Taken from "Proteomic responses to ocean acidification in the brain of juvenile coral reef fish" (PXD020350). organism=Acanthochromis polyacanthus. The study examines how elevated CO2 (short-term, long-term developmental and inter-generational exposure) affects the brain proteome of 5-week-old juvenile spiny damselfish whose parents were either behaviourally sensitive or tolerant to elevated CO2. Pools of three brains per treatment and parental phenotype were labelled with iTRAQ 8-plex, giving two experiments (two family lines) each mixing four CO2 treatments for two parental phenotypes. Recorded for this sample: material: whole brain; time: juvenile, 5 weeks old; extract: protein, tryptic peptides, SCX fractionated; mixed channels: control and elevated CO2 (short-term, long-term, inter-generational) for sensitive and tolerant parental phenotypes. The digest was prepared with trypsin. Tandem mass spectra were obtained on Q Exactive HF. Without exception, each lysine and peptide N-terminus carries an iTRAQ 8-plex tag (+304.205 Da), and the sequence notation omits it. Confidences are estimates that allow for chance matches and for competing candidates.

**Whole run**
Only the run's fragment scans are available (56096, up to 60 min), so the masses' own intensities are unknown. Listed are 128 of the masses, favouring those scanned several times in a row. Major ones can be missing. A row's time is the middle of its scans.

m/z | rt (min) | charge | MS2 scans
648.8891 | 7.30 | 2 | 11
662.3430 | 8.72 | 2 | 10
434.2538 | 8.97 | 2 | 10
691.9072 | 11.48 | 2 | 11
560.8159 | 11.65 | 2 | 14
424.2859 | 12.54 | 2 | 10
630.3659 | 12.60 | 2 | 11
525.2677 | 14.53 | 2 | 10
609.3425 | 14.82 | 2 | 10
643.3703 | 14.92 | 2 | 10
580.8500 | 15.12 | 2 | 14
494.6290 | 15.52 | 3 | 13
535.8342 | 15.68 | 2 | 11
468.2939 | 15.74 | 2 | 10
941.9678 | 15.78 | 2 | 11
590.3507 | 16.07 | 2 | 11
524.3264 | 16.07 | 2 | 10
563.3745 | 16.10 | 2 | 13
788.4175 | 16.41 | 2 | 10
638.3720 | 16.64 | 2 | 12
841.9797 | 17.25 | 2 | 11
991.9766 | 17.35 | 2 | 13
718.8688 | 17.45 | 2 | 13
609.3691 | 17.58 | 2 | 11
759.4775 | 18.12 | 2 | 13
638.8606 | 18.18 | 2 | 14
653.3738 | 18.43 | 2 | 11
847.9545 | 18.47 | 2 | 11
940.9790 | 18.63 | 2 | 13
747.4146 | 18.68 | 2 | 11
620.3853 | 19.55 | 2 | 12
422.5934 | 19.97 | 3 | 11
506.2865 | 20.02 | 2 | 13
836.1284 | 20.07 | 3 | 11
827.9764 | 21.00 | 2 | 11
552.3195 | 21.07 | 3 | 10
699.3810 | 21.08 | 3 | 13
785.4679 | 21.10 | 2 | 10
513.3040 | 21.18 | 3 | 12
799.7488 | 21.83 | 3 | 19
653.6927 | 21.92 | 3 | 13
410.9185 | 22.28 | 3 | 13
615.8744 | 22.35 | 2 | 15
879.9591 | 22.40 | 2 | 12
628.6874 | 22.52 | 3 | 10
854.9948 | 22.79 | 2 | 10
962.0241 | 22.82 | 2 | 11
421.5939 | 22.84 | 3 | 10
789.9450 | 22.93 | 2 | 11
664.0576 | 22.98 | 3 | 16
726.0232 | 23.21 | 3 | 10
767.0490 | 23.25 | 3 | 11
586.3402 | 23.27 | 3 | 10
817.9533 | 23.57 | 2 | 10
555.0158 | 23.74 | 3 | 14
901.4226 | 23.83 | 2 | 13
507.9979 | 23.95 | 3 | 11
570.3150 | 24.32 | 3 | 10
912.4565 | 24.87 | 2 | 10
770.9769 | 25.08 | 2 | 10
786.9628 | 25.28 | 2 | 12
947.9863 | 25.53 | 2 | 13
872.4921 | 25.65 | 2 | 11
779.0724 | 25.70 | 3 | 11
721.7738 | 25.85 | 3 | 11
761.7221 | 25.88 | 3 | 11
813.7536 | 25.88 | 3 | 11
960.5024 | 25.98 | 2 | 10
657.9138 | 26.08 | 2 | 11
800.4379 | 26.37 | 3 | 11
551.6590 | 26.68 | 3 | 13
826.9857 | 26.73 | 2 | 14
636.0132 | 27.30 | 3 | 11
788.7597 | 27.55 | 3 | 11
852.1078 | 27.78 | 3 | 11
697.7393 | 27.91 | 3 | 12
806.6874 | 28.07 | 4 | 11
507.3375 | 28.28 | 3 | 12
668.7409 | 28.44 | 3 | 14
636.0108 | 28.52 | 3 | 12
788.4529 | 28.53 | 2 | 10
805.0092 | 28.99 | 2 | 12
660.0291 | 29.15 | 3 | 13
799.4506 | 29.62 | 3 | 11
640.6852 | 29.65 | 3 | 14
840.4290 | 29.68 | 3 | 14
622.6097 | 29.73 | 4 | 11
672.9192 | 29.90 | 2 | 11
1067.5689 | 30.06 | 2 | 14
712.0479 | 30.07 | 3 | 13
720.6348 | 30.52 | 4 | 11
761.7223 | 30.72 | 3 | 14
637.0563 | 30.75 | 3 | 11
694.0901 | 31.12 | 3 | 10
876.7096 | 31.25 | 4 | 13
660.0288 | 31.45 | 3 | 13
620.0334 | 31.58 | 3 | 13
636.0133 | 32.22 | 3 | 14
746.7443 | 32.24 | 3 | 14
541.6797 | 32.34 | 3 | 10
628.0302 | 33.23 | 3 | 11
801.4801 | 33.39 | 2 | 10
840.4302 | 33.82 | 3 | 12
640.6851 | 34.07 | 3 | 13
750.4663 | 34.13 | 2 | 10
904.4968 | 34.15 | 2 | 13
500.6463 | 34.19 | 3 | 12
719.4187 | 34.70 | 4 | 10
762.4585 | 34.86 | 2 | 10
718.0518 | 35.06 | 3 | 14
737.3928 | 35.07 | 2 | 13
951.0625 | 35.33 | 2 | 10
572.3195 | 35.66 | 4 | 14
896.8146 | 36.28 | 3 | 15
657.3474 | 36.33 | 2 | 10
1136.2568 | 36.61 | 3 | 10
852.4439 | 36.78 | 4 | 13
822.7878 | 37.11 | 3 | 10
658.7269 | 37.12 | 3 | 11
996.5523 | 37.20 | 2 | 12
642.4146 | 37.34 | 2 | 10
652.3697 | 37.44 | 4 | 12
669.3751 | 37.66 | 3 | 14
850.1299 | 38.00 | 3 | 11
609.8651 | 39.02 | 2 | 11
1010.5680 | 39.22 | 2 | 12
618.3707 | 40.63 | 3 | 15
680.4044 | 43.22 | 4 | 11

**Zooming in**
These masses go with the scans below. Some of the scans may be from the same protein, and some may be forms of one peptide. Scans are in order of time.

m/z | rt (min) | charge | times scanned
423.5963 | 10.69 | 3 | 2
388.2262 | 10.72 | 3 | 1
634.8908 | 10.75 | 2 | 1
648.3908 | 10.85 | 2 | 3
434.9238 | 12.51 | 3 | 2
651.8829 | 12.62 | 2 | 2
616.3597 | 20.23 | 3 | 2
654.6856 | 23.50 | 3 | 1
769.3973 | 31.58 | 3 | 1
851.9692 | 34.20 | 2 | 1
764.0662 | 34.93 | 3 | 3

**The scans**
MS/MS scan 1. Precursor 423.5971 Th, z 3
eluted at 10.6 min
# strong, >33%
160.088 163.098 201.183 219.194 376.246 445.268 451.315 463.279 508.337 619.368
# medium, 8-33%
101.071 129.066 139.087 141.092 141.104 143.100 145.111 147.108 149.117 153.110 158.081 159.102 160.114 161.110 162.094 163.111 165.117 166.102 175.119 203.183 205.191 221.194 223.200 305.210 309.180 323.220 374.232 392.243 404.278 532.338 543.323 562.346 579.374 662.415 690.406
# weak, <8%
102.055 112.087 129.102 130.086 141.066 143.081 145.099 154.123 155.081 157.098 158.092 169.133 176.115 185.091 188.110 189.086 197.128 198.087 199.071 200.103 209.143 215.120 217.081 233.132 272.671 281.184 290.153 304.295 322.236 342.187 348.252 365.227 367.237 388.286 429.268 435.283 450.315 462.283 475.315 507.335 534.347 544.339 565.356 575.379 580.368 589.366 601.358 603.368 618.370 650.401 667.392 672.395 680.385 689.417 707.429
Annotated peaks: 451.315 y1 +K, 508.337 y2 +G, 579.374 y3 +A, 707.429 y5 +GA, 376.246 b1 +A, 463.279 b2 +S, 562.346 b3 +V, 619.368 b4 +G, 690.406 b5 +A, 445.268 b2-H2O, 544.339 b3-H2O, 601.358 b4-H2O, 672.395 b5-H2O, 348.252 a1, 435.283 a2, 534.347 a3, 662.415 a5, 200.103 internal-GAA, 305.210 whole tag
Match: ASVGAAGK [0.99]
From: 40S ribosomal protein S24 (A0A3Q1FD91)

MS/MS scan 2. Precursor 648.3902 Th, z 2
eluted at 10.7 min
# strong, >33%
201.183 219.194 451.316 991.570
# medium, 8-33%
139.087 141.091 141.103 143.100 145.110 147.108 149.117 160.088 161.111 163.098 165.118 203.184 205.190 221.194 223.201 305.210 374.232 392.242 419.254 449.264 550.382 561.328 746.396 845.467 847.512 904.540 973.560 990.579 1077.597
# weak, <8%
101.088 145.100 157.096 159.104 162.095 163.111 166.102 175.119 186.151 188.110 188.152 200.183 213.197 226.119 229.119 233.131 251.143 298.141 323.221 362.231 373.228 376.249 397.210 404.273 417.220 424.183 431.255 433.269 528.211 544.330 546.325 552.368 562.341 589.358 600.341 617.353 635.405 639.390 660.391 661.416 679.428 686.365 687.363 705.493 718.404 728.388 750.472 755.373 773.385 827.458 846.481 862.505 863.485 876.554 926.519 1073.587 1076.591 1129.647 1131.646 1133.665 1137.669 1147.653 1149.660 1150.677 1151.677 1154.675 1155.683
Annotated peaks: 451.316 y1 +K, 550.382 y2 +V, 679.428 y3 +E, 750.472 y4 +A, 847.512 y5 +P, 904.540 y6 +G, 392.242 b1 +S, 449.264 b2 +G, 546.325 b3 +P, 617.353 b4 +A, 746.396 b5 +E, 845.467 b6 +V, 661.416 y3-H2O, 431.255 b2-H2O, 728.388 b5-H2O, 827.458 b6-H2O, 589.358 a4, 718.404 a5, 639.390 p-H2O(2+), 226.119 internal-GPA, 298.141 internal-PAE, 397.210 internal-PAEV, 305.210 whole tag
Match: SGPAEVK [0.99]
From: Synaptotagmin-7 (A0A3Q1HST9)

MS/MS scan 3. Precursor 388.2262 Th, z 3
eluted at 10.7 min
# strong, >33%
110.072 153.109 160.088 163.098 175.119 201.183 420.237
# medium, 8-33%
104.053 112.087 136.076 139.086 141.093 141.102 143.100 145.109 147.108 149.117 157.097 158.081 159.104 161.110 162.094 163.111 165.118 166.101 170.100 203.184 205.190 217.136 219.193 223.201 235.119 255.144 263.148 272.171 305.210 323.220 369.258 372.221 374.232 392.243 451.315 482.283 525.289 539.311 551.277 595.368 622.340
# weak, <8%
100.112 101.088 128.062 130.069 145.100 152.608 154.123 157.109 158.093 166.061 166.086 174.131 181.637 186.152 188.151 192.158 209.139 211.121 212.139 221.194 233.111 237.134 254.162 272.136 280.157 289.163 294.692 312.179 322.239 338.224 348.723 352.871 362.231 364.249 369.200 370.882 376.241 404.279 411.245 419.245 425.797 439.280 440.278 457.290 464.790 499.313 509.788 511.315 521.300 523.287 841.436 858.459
Annotated peaks: 175.119 y1 +R, 272.171 y2 +P, 499.313 y4 +AR, 372.221 y6(2+) +ML, 420.237 b1 +D, 551.277 b2 +M, 157.109 y1-H2O, 158.093 y1-NH3, 254.162 y2-H2O, 255.144 y2-NH3, 411.245 y3-NH3, 482.283 y4-NH3, 595.368 y5-NH3, 392.243 a1, 523.287 a2, 104.053 imm M, 112.087 imm R-NH3, 305.210 whole tag
Match: DMLARPR [0.99]
From: Synaptotagmin-7 (A0A3Q1HST9)

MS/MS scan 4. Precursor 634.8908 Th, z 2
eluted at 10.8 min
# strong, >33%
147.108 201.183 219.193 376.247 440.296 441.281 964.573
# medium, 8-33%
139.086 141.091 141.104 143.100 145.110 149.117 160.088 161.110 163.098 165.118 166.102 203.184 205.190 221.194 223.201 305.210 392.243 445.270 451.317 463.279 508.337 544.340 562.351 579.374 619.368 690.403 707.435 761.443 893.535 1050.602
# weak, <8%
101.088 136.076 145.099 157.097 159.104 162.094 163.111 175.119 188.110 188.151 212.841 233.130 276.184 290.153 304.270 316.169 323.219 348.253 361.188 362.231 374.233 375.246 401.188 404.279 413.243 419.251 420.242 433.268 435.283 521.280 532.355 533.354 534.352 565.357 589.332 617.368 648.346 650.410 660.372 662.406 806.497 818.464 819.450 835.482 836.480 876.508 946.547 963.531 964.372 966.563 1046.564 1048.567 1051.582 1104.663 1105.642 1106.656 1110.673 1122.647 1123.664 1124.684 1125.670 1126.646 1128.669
Same neutral mass as scan 1, at another charge and at about the same time. Shared peaks include scan 1's b2, b3, b4, b5, y1, y2, y3 and y5.
Annotated peaks: 451.317 y1 +K, 508.337 y2 +G, 579.374 y3 +A, 650.410 y4 +A, 707.435 y5 +G, 806.497 y6 +V, 893.535 y7 +S, 376.247 b1 +A, 463.279 b2 +S, 562.351 b3 +V, 619.368 b4 +G, 690.403 b5 +A, 761.443 b6 +A, 818.464 b7 +G, 876.508 y7-NH3, 445.270 b2-H2O, 544.340 b3-H2O, 348.253 a1, 435.283 a2, 534.352 a3, 662.406 a5, 305.210 whole tag
Match: ASVGAAGK [0.99]
From: 40S ribosomal protein S24 (A0A3Q1FD91)

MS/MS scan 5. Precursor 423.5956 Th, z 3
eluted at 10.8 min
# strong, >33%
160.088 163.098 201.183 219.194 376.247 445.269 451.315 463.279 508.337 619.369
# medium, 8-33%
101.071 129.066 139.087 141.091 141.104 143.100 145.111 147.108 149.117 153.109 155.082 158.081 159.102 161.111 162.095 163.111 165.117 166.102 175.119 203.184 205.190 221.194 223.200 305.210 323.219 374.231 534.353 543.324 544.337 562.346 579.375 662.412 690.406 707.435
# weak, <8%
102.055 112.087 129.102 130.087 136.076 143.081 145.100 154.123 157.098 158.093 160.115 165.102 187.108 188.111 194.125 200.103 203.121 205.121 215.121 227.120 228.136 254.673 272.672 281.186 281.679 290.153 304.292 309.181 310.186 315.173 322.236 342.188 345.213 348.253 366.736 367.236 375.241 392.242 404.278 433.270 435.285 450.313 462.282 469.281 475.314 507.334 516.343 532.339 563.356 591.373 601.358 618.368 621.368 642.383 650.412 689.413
Same neutral mass as scan 4, in a different charge state and at about the same time. Recurring here: scan 4's b3, b4, b5, y1, y2, y3, y4 and y5.
Annotated peaks: 451.315 y1 +K, 508.337 y2 +G, 254.673 y2(2+), 579.375 y3 +A, 650.412 y4 +A, 707.435 y5 +G, 376.247 b1 +A, 463.279 b2 +S, 562.346 b3 +V, 619.369 b4 +G, 690.406 b5 +A, 281.679 y3-NH3(2+), 445.269 b2-H2O, 544.337 b3-H2O, 601.358 b4-H2O, 348.253 a1, 435.285 a2, 534.353 a3, 591.373 a4, 662.412 a5, 200.103 internal-GAA, 305.210 whole tag
Match: ASVGAAGK [0.99]
From: 40S ribosomal protein S24 (A0A3Q1FD91)

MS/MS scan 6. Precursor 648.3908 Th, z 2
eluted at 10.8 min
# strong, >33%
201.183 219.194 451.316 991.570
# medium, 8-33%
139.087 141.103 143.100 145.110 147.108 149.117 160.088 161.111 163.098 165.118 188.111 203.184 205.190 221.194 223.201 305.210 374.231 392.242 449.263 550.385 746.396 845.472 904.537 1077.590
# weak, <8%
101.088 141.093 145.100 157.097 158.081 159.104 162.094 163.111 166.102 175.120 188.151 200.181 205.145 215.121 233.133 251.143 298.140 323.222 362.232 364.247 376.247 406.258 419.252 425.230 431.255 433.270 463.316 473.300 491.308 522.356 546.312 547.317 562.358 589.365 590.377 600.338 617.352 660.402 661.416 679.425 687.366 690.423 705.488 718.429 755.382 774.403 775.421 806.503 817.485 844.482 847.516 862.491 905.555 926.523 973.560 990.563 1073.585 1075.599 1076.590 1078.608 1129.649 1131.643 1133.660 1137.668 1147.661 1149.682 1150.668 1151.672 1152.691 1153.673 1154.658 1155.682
The same precursor as scan 2 and at about the same time. The peaks in common include scan 2's b4, b5, b6, y1, y2, y3, y5 and y6.
Annotated peaks: 451.316 y1 +K, 550.385 y2 +V, 679.425 y3 +E, 847.516 y5 +PA, 904.537 y6 +G, 392.242 b1 +S, 449.263 b2 +G, 546.312 b3 +P, 617.352 b4 +A, 746.396 b5 +E, 845.472 b6 +V, 661.416 y3-H2O, 431.255 b2-H2O, 364.247 a1, 305.210 whole tag
Match: SGPAEVK [0.99]
From: Synaptotagmin-7 (A0A3Q1HST9)

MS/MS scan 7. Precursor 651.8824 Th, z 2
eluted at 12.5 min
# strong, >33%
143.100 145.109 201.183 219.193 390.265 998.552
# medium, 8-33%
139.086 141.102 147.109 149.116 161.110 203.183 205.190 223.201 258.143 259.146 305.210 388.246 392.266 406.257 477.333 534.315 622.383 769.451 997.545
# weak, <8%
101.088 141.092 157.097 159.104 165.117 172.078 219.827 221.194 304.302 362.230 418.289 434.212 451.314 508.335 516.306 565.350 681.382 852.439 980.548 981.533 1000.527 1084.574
Annotated peaks: 451.314 y1 +K, 508.335 y2 +G, 565.350 y3 +G, 622.383 y4 +G, 769.451 y5 +F, 406.257 b1 +T, 534.315 b2 +Q, 681.382 b3 +F, 852.439 b6 +GGG, 516.306 b2-H2O, 305.210 whole tag
Match: TQFGGGK [0.90]
From: 40S ribosomal protein S24 (A0A3Q1FD91)

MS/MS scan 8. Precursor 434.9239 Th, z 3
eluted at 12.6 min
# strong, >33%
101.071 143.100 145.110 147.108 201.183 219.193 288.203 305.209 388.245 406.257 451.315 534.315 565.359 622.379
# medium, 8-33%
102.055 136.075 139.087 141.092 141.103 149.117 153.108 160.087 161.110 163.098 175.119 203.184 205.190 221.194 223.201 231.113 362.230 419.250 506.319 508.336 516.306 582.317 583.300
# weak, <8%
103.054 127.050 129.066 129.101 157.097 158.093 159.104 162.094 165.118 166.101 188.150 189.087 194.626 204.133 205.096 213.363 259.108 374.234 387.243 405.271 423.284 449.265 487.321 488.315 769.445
The same neutral mass as scan 7, at another charge and at about the same time. The peaks in common include scan 7's b1, b2, y1, y2, y3, y4 and y5.
Annotated peaks: 451.315 y1 +K, 508.336 y2 +G, 565.359 y3 +G, 622.379 y4 +G, 769.445 y5 +F, 406.257 b1 +T, 534.315 b2 +Q, 516.306 b2-H2O, 506.319 a2, 101.071 imm Q, 305.209 whole tag
Match: TQFGGGK [0.99]
From: 40S ribosomal protein S24 (A0A3Q1FD91)

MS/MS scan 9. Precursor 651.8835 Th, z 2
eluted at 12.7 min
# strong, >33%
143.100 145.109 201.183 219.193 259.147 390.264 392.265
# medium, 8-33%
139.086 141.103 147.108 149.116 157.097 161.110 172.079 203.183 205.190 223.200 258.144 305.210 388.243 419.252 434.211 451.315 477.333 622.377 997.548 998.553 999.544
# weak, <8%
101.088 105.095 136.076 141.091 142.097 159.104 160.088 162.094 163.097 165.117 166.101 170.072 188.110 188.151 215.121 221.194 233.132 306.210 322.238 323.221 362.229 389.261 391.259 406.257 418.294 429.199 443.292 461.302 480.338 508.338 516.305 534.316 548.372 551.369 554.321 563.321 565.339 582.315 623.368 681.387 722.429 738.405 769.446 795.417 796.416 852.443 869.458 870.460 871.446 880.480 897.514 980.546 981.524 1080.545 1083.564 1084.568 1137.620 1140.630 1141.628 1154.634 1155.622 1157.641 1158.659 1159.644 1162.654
The same precursor as scan 7 and at about the same time. Shared peaks include that scan's b1, b2, b3, b6, y1, y2, y4 and y5.
Annotated peaks: 451.315 y1 +K, 508.338 y2 +G, 622.377 y4 +GG, 769.446 y5 +F, 897.514 y6 +Q, 406.257 b1 +T, 534.316 b2 +Q, 681.387 b3 +F, 738.405 b4 +G, 795.417 b5 +G, 852.443 b6 +G, 880.480 y6-NH3, 516.305 b2-H2O, 305.210 whole tag
Match: TQFGGGK [0.90]
From: 40S ribosomal protein S24 (A0A3Q1FD91)

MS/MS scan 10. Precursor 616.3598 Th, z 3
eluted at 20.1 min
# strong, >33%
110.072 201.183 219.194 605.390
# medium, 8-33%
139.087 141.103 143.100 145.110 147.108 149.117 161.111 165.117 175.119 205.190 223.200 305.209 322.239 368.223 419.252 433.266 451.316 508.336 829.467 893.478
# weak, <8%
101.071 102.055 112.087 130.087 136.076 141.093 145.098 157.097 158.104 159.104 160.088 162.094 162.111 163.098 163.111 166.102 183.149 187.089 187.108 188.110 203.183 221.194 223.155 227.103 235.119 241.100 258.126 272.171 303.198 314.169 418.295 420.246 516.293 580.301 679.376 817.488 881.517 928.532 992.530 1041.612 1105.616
Annotated peaks: 451.316 y1 +K, 508.336 y2 +G, 605.390 y3 +P, 303.198 y3(2+), 433.266 b1 +Q, 580.301 b2 +M(ox), 679.376 b3 +V, 893.478 b5 +VD, 992.530 b6 +V, 1105.616 b7 +L, 829.467 b5-CH4SO, 928.532 b6-CH4SO, 1041.612 b7-CH4SO, 314.169 internal-VVD, 101.071 imm Q, 110.072 imm H, 305.209 whole tag
Match: QM(ox)VVDVLHPGK [0.99]
From: 40S ribosomal protein S24 (A0A3Q1FD91)

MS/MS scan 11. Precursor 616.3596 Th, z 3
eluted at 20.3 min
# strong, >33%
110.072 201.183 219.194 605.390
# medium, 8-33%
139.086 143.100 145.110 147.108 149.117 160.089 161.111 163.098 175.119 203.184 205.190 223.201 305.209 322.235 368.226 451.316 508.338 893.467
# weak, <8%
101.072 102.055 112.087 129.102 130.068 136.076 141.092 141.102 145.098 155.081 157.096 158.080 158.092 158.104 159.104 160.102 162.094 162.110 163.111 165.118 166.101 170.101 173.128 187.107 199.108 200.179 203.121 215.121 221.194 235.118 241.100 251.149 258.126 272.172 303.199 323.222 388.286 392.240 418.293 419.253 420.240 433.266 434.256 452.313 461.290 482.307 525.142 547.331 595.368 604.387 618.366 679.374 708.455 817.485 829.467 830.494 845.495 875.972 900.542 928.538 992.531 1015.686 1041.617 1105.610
Same precursor as scan 10 and at about the same time. The peaks in common include scan 10's b3, b5, b6, b7, y1, y2, y3 and y3(2+).
Annotated peaks: 451.316 y1 +K, 508.338 y2 +G, 605.390 y3 +P, 303.199 y3(2+), 433.266 b1 +Q, 679.374 b3 +M(ox)V, 893.467 b5 +VD, 992.531 b6 +V, 1105.610 b7 +L, 829.467 b5-CH4SO, 928.538 b6-CH4SO, 1041.617 b7-CH4SO, 101.072 imm Q, 110.072 imm H, 305.209 whole tag
Match: QM(ox)VVDVLHPGK [0.99]
From: 40S ribosomal protein S24 (A0A3Q1FD91)

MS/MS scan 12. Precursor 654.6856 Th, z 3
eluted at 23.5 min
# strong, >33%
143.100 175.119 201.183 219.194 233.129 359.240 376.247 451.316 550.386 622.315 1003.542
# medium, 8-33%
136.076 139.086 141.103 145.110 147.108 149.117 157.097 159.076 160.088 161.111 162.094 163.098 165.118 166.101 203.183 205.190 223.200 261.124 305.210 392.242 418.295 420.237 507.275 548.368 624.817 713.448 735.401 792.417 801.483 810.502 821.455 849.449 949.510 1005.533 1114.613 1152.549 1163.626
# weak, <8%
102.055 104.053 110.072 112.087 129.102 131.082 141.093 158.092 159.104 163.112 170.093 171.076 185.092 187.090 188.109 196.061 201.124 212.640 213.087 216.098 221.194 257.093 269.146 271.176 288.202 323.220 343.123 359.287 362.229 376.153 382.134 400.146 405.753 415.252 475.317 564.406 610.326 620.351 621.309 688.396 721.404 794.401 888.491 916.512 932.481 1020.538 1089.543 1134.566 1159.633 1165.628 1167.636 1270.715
Annotated peaks: 451.316 y1 +K, 550.386 y2 +V, 713.448 y3 +Y, 810.502 y4 +P, 405.753 y4(2+), 376.247 b1 +A, 622.315 b3 +MD, 735.401 b4 +I, 792.417 b5 +G, 849.449 b6 +G, 1152.549 b9 +TSD, 932.481 b7-H2O, 216.098 internal-GGT, 104.053 imm M, 136.076 imm Y, 305.210 whole tag
Match: AMDIGGTSDPYVK [0.50]; AMDLGGTSDPYVK [0.50]
From: Synaptotagmin-7 (A0A3Q1HST9)
Likely also present: SDLTIDAIR (2+, m/z 654.37): 175.119 y1, 288.202 y2, 359.240 y3, 620.351 b3, 688.396 y6, 721.404 b4, 801.483 y7, 916.512 y8, 949.510 b6

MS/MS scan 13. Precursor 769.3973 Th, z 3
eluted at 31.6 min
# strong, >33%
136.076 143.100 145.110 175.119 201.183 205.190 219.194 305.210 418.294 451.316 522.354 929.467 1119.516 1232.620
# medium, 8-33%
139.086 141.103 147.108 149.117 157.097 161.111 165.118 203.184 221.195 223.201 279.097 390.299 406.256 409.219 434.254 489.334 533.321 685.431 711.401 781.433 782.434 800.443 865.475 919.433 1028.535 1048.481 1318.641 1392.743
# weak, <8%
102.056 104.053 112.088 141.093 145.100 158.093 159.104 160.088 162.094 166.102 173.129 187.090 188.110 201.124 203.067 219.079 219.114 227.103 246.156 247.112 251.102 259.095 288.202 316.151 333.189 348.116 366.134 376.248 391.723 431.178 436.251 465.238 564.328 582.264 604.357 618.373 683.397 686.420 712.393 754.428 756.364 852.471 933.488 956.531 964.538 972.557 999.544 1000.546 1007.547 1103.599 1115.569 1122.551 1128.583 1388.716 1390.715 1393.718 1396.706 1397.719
Annotated peaks: 451.316 y1 +K, 522.354 y2 +A, 800.443 y4 +DY, 1000.546 y6 +SL, 406.256 b1 +T, 564.328 b3 +TG, 711.401 b4 +F, 782.434 b5 +A, 929.467 b6 +M(ox), 1028.535 b7 +V, 391.723 y4-H2O(2+), 865.475 b6-CH4SO, 964.538 b7-CH4SO, 683.397 a4, 316.151 internal-DSL, 431.178 internal-DSLD, 104.053 imm M, 136.076 imm Y, 305.210 whole tag
Match: TTGFAM(ox)VYDSLDYAK [0.99]
From: 40S ribosomal protein S24 (A0A3Q1FD91)
Likely also present: IAEYAFEYAR (2+, m/z 768.90): 175.119 y1, 246.156 y2, 409.219 y3, 489.334 b2, 618.373 b3, 756.364 y6, 781.433 b4, 852.471 b5, 919.433 y7, 999.544 b6, 1128.583 b7

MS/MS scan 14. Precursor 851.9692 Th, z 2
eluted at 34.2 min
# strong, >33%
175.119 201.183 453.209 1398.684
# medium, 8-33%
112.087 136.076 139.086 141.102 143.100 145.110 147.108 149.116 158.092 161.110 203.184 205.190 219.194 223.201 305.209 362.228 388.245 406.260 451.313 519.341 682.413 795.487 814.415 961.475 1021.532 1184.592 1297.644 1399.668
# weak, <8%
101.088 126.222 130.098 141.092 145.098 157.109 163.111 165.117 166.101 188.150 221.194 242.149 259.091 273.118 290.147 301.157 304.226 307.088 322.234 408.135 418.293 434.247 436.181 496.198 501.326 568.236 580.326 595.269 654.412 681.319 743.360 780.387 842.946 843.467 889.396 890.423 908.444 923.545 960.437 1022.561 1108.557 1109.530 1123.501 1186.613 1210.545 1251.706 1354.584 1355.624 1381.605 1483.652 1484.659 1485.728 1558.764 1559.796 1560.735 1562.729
Annotated peaks: 175.119 y1 +R, 290.147 y2 +D, 453.209 y3 +Y, 568.236 y4 +D, 681.319 y5 +L, 780.387 y6 +V, 908.444 y7 +Q, 1021.532 y8 +L, 1184.592 y9 +Y, 406.260 b1 +T, 519.341 b2 +L, 682.413 b3 +Y, 795.487 b4 +L, 923.545 b5 +Q, 157.109 y1-H2O, 158.092 y1-NH3, 273.118 y2-NH3, 436.181 y3-NH3, 501.326 b2-H2O, 654.412 a3, 112.087 imm R-NH3, 136.076 imm Y, 305.209 whole tag
Match: TLYLQVLDYDR [0.99]
From: Synaptotagmin-7 (A0A3Q1HST9)

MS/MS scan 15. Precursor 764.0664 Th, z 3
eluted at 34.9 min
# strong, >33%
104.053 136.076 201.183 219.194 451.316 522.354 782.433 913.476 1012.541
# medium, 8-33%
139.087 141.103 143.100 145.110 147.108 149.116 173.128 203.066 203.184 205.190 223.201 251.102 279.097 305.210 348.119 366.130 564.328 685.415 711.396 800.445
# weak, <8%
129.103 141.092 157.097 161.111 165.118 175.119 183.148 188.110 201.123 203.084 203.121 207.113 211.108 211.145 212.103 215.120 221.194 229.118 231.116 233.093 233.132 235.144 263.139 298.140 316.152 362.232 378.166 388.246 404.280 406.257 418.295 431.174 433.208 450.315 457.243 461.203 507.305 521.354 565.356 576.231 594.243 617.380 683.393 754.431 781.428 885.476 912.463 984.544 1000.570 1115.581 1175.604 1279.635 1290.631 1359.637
Against scan 13, the neutral mass is about 15.99 Da lighter. The peaks in common include that scan's b1, b3, b4, b5, y1, y2 and y4. Moved by the same mass: scan 13's b6 to 913.476, b7 to 1012.541.
Annotated peaks: 451.316 y1 +K, 522.354 y2 +A, 685.415 y3 +Y, 800.445 y4 +D, 1000.570 y6 +SL, 1115.581 y7 +D, 406.257 b1 +T, 507.305 b2 +T, 564.328 b3 +G, 711.396 b4 +F, 782.433 b5 +A, 913.476 b6 +M, 1012.541 b7 +V, 1175.604 b8 +Y, 1290.631 b9 +D, 1359.637 b10-H2O, 885.476 a6, 984.544 a7, 173.128 internal-SL-CO, 201.123 internal-SL, 203.066 internal-DS, 203.084 internal-AM, 203.121 internal-MV-CO, 229.118 internal-LD, 231.116 internal-MV, 235.144 internal-VY-CO, 251.102 internal-YD-CO, 263.139 internal-VY, 279.097 internal-YD, 298.140 internal-DSL-H2O, 316.152 internal-DSL, 348.119 internal-YDS-H2O, 366.130 internal-YDS, 378.166 internal-VYD, 431.174 internal-DSLD, 104.053 imm M, 136.076 imm Y, 305.210 whole tag
Match: TTGFAMVYDSLDYAK [0.99]
From: 40S ribosomal protein S24 (A0A3Q1FD91)

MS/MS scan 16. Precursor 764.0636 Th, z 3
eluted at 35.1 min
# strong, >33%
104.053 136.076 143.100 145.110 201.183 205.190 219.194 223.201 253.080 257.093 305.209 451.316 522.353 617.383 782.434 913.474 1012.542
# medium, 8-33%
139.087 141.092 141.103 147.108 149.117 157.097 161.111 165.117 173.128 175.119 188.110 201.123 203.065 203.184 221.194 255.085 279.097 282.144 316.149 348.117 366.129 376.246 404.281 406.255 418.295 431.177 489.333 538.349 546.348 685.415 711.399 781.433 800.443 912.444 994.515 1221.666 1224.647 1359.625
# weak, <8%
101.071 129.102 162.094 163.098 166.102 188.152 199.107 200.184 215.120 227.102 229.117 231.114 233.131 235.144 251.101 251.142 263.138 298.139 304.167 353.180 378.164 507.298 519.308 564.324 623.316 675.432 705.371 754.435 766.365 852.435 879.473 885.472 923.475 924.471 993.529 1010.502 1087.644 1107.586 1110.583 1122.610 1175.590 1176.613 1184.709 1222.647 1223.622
Same precursor as scan 15 and at about the same time. Shared peaks include that scan's b5, b6, b7, b8, y1, y2, y3 and y4.
Annotated peaks: 451.316 y1 +K, 522.353 y2 +A, 685.415 y3 +Y, 800.443 y4 +D, 406.255 b1 +T, 564.324 b3 +TG, 711.399 b4 +F, 782.434 b5 +A, 913.474 b6 +M, 1012.542 b7 +V, 1175.590 b8 +Y, 994.515 b7-H2O, 754.435 a5, 885.472 a6, 298.139 internal-DSL-H2O, 316.149 internal-DSL, 348.117 internal-YDS-H2O, 366.129 internal-YDS, 378.164 internal-VYD, 431.177 internal-DSLD, 104.053 imm M, 136.076 imm Y, 305.209 whole tag
Match: TTGFAMVYDSLDYAK [0.99]
From: 40S ribosomal protein S24 (A0A3Q1FD91)
Likely also present: EGVDFAALPPPELLSK (3+, m/z 764.44): 538.349 y2, 705.371 b4, 852.435 b5, 923.475 b6, 1184.709 y8

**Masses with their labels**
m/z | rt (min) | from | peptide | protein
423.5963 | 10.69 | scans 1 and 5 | ASVGAAGK | 40S ribosomal protein S24 (A0A3Q1FD91)
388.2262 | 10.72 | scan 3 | DMLARPR | Synaptotagmin-7 (A0A3Q1HST9)
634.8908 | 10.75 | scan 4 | ASVGAAGK | 40S ribosomal protein S24 (A0A3Q1FD91)
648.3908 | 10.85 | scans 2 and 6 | SGPAEVK | Synaptotagmin-7 (A0A3Q1HST9)
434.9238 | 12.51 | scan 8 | TQFGGGK | 40S ribosomal protein S24 (A0A3Q1FD91)
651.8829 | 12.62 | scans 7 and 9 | TQFGGGK | 40S ribosomal protein S24 (A0A3Q1FD91)
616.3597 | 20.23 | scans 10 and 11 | QM(ox)VVDVLHPGK | 40S ribosomal protein S24 (A0A3Q1FD91)
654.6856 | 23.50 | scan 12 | AMDIGGTSDPYVK (I or L uncertain) | Synaptotagmin-7 (A0A3Q1HST9)
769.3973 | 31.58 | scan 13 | TTGFAM(ox)VYDSLDYAK | 40S ribosomal protein S24 (A0A3Q1FD91)
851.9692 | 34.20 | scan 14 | TLYLQVLDYDR | Synaptotagmin-7 (A0A3Q1HST9)
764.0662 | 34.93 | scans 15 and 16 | TTGFAMVYDSLDYAK | 40S ribosomal protein S24 (A0A3Q1FD91)

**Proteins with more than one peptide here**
- Scans 1, 4, 5, 7, 8, 9, 10, 11, 13, 15 and 16: 4 peptides of 40S ribosomal protein S24 (A0A3Q1FD91). These scans cover residues 22-32, 62-83 and 123-130 of its 138 residues.
- Scans 2, 3, 6, 12 and 14: 4 peptides of Synaptotagmin-7 (A0A3Q1HST9). These scans cover residues 585-595, 662-674, 743-749 and 753-759 of its 770 residues.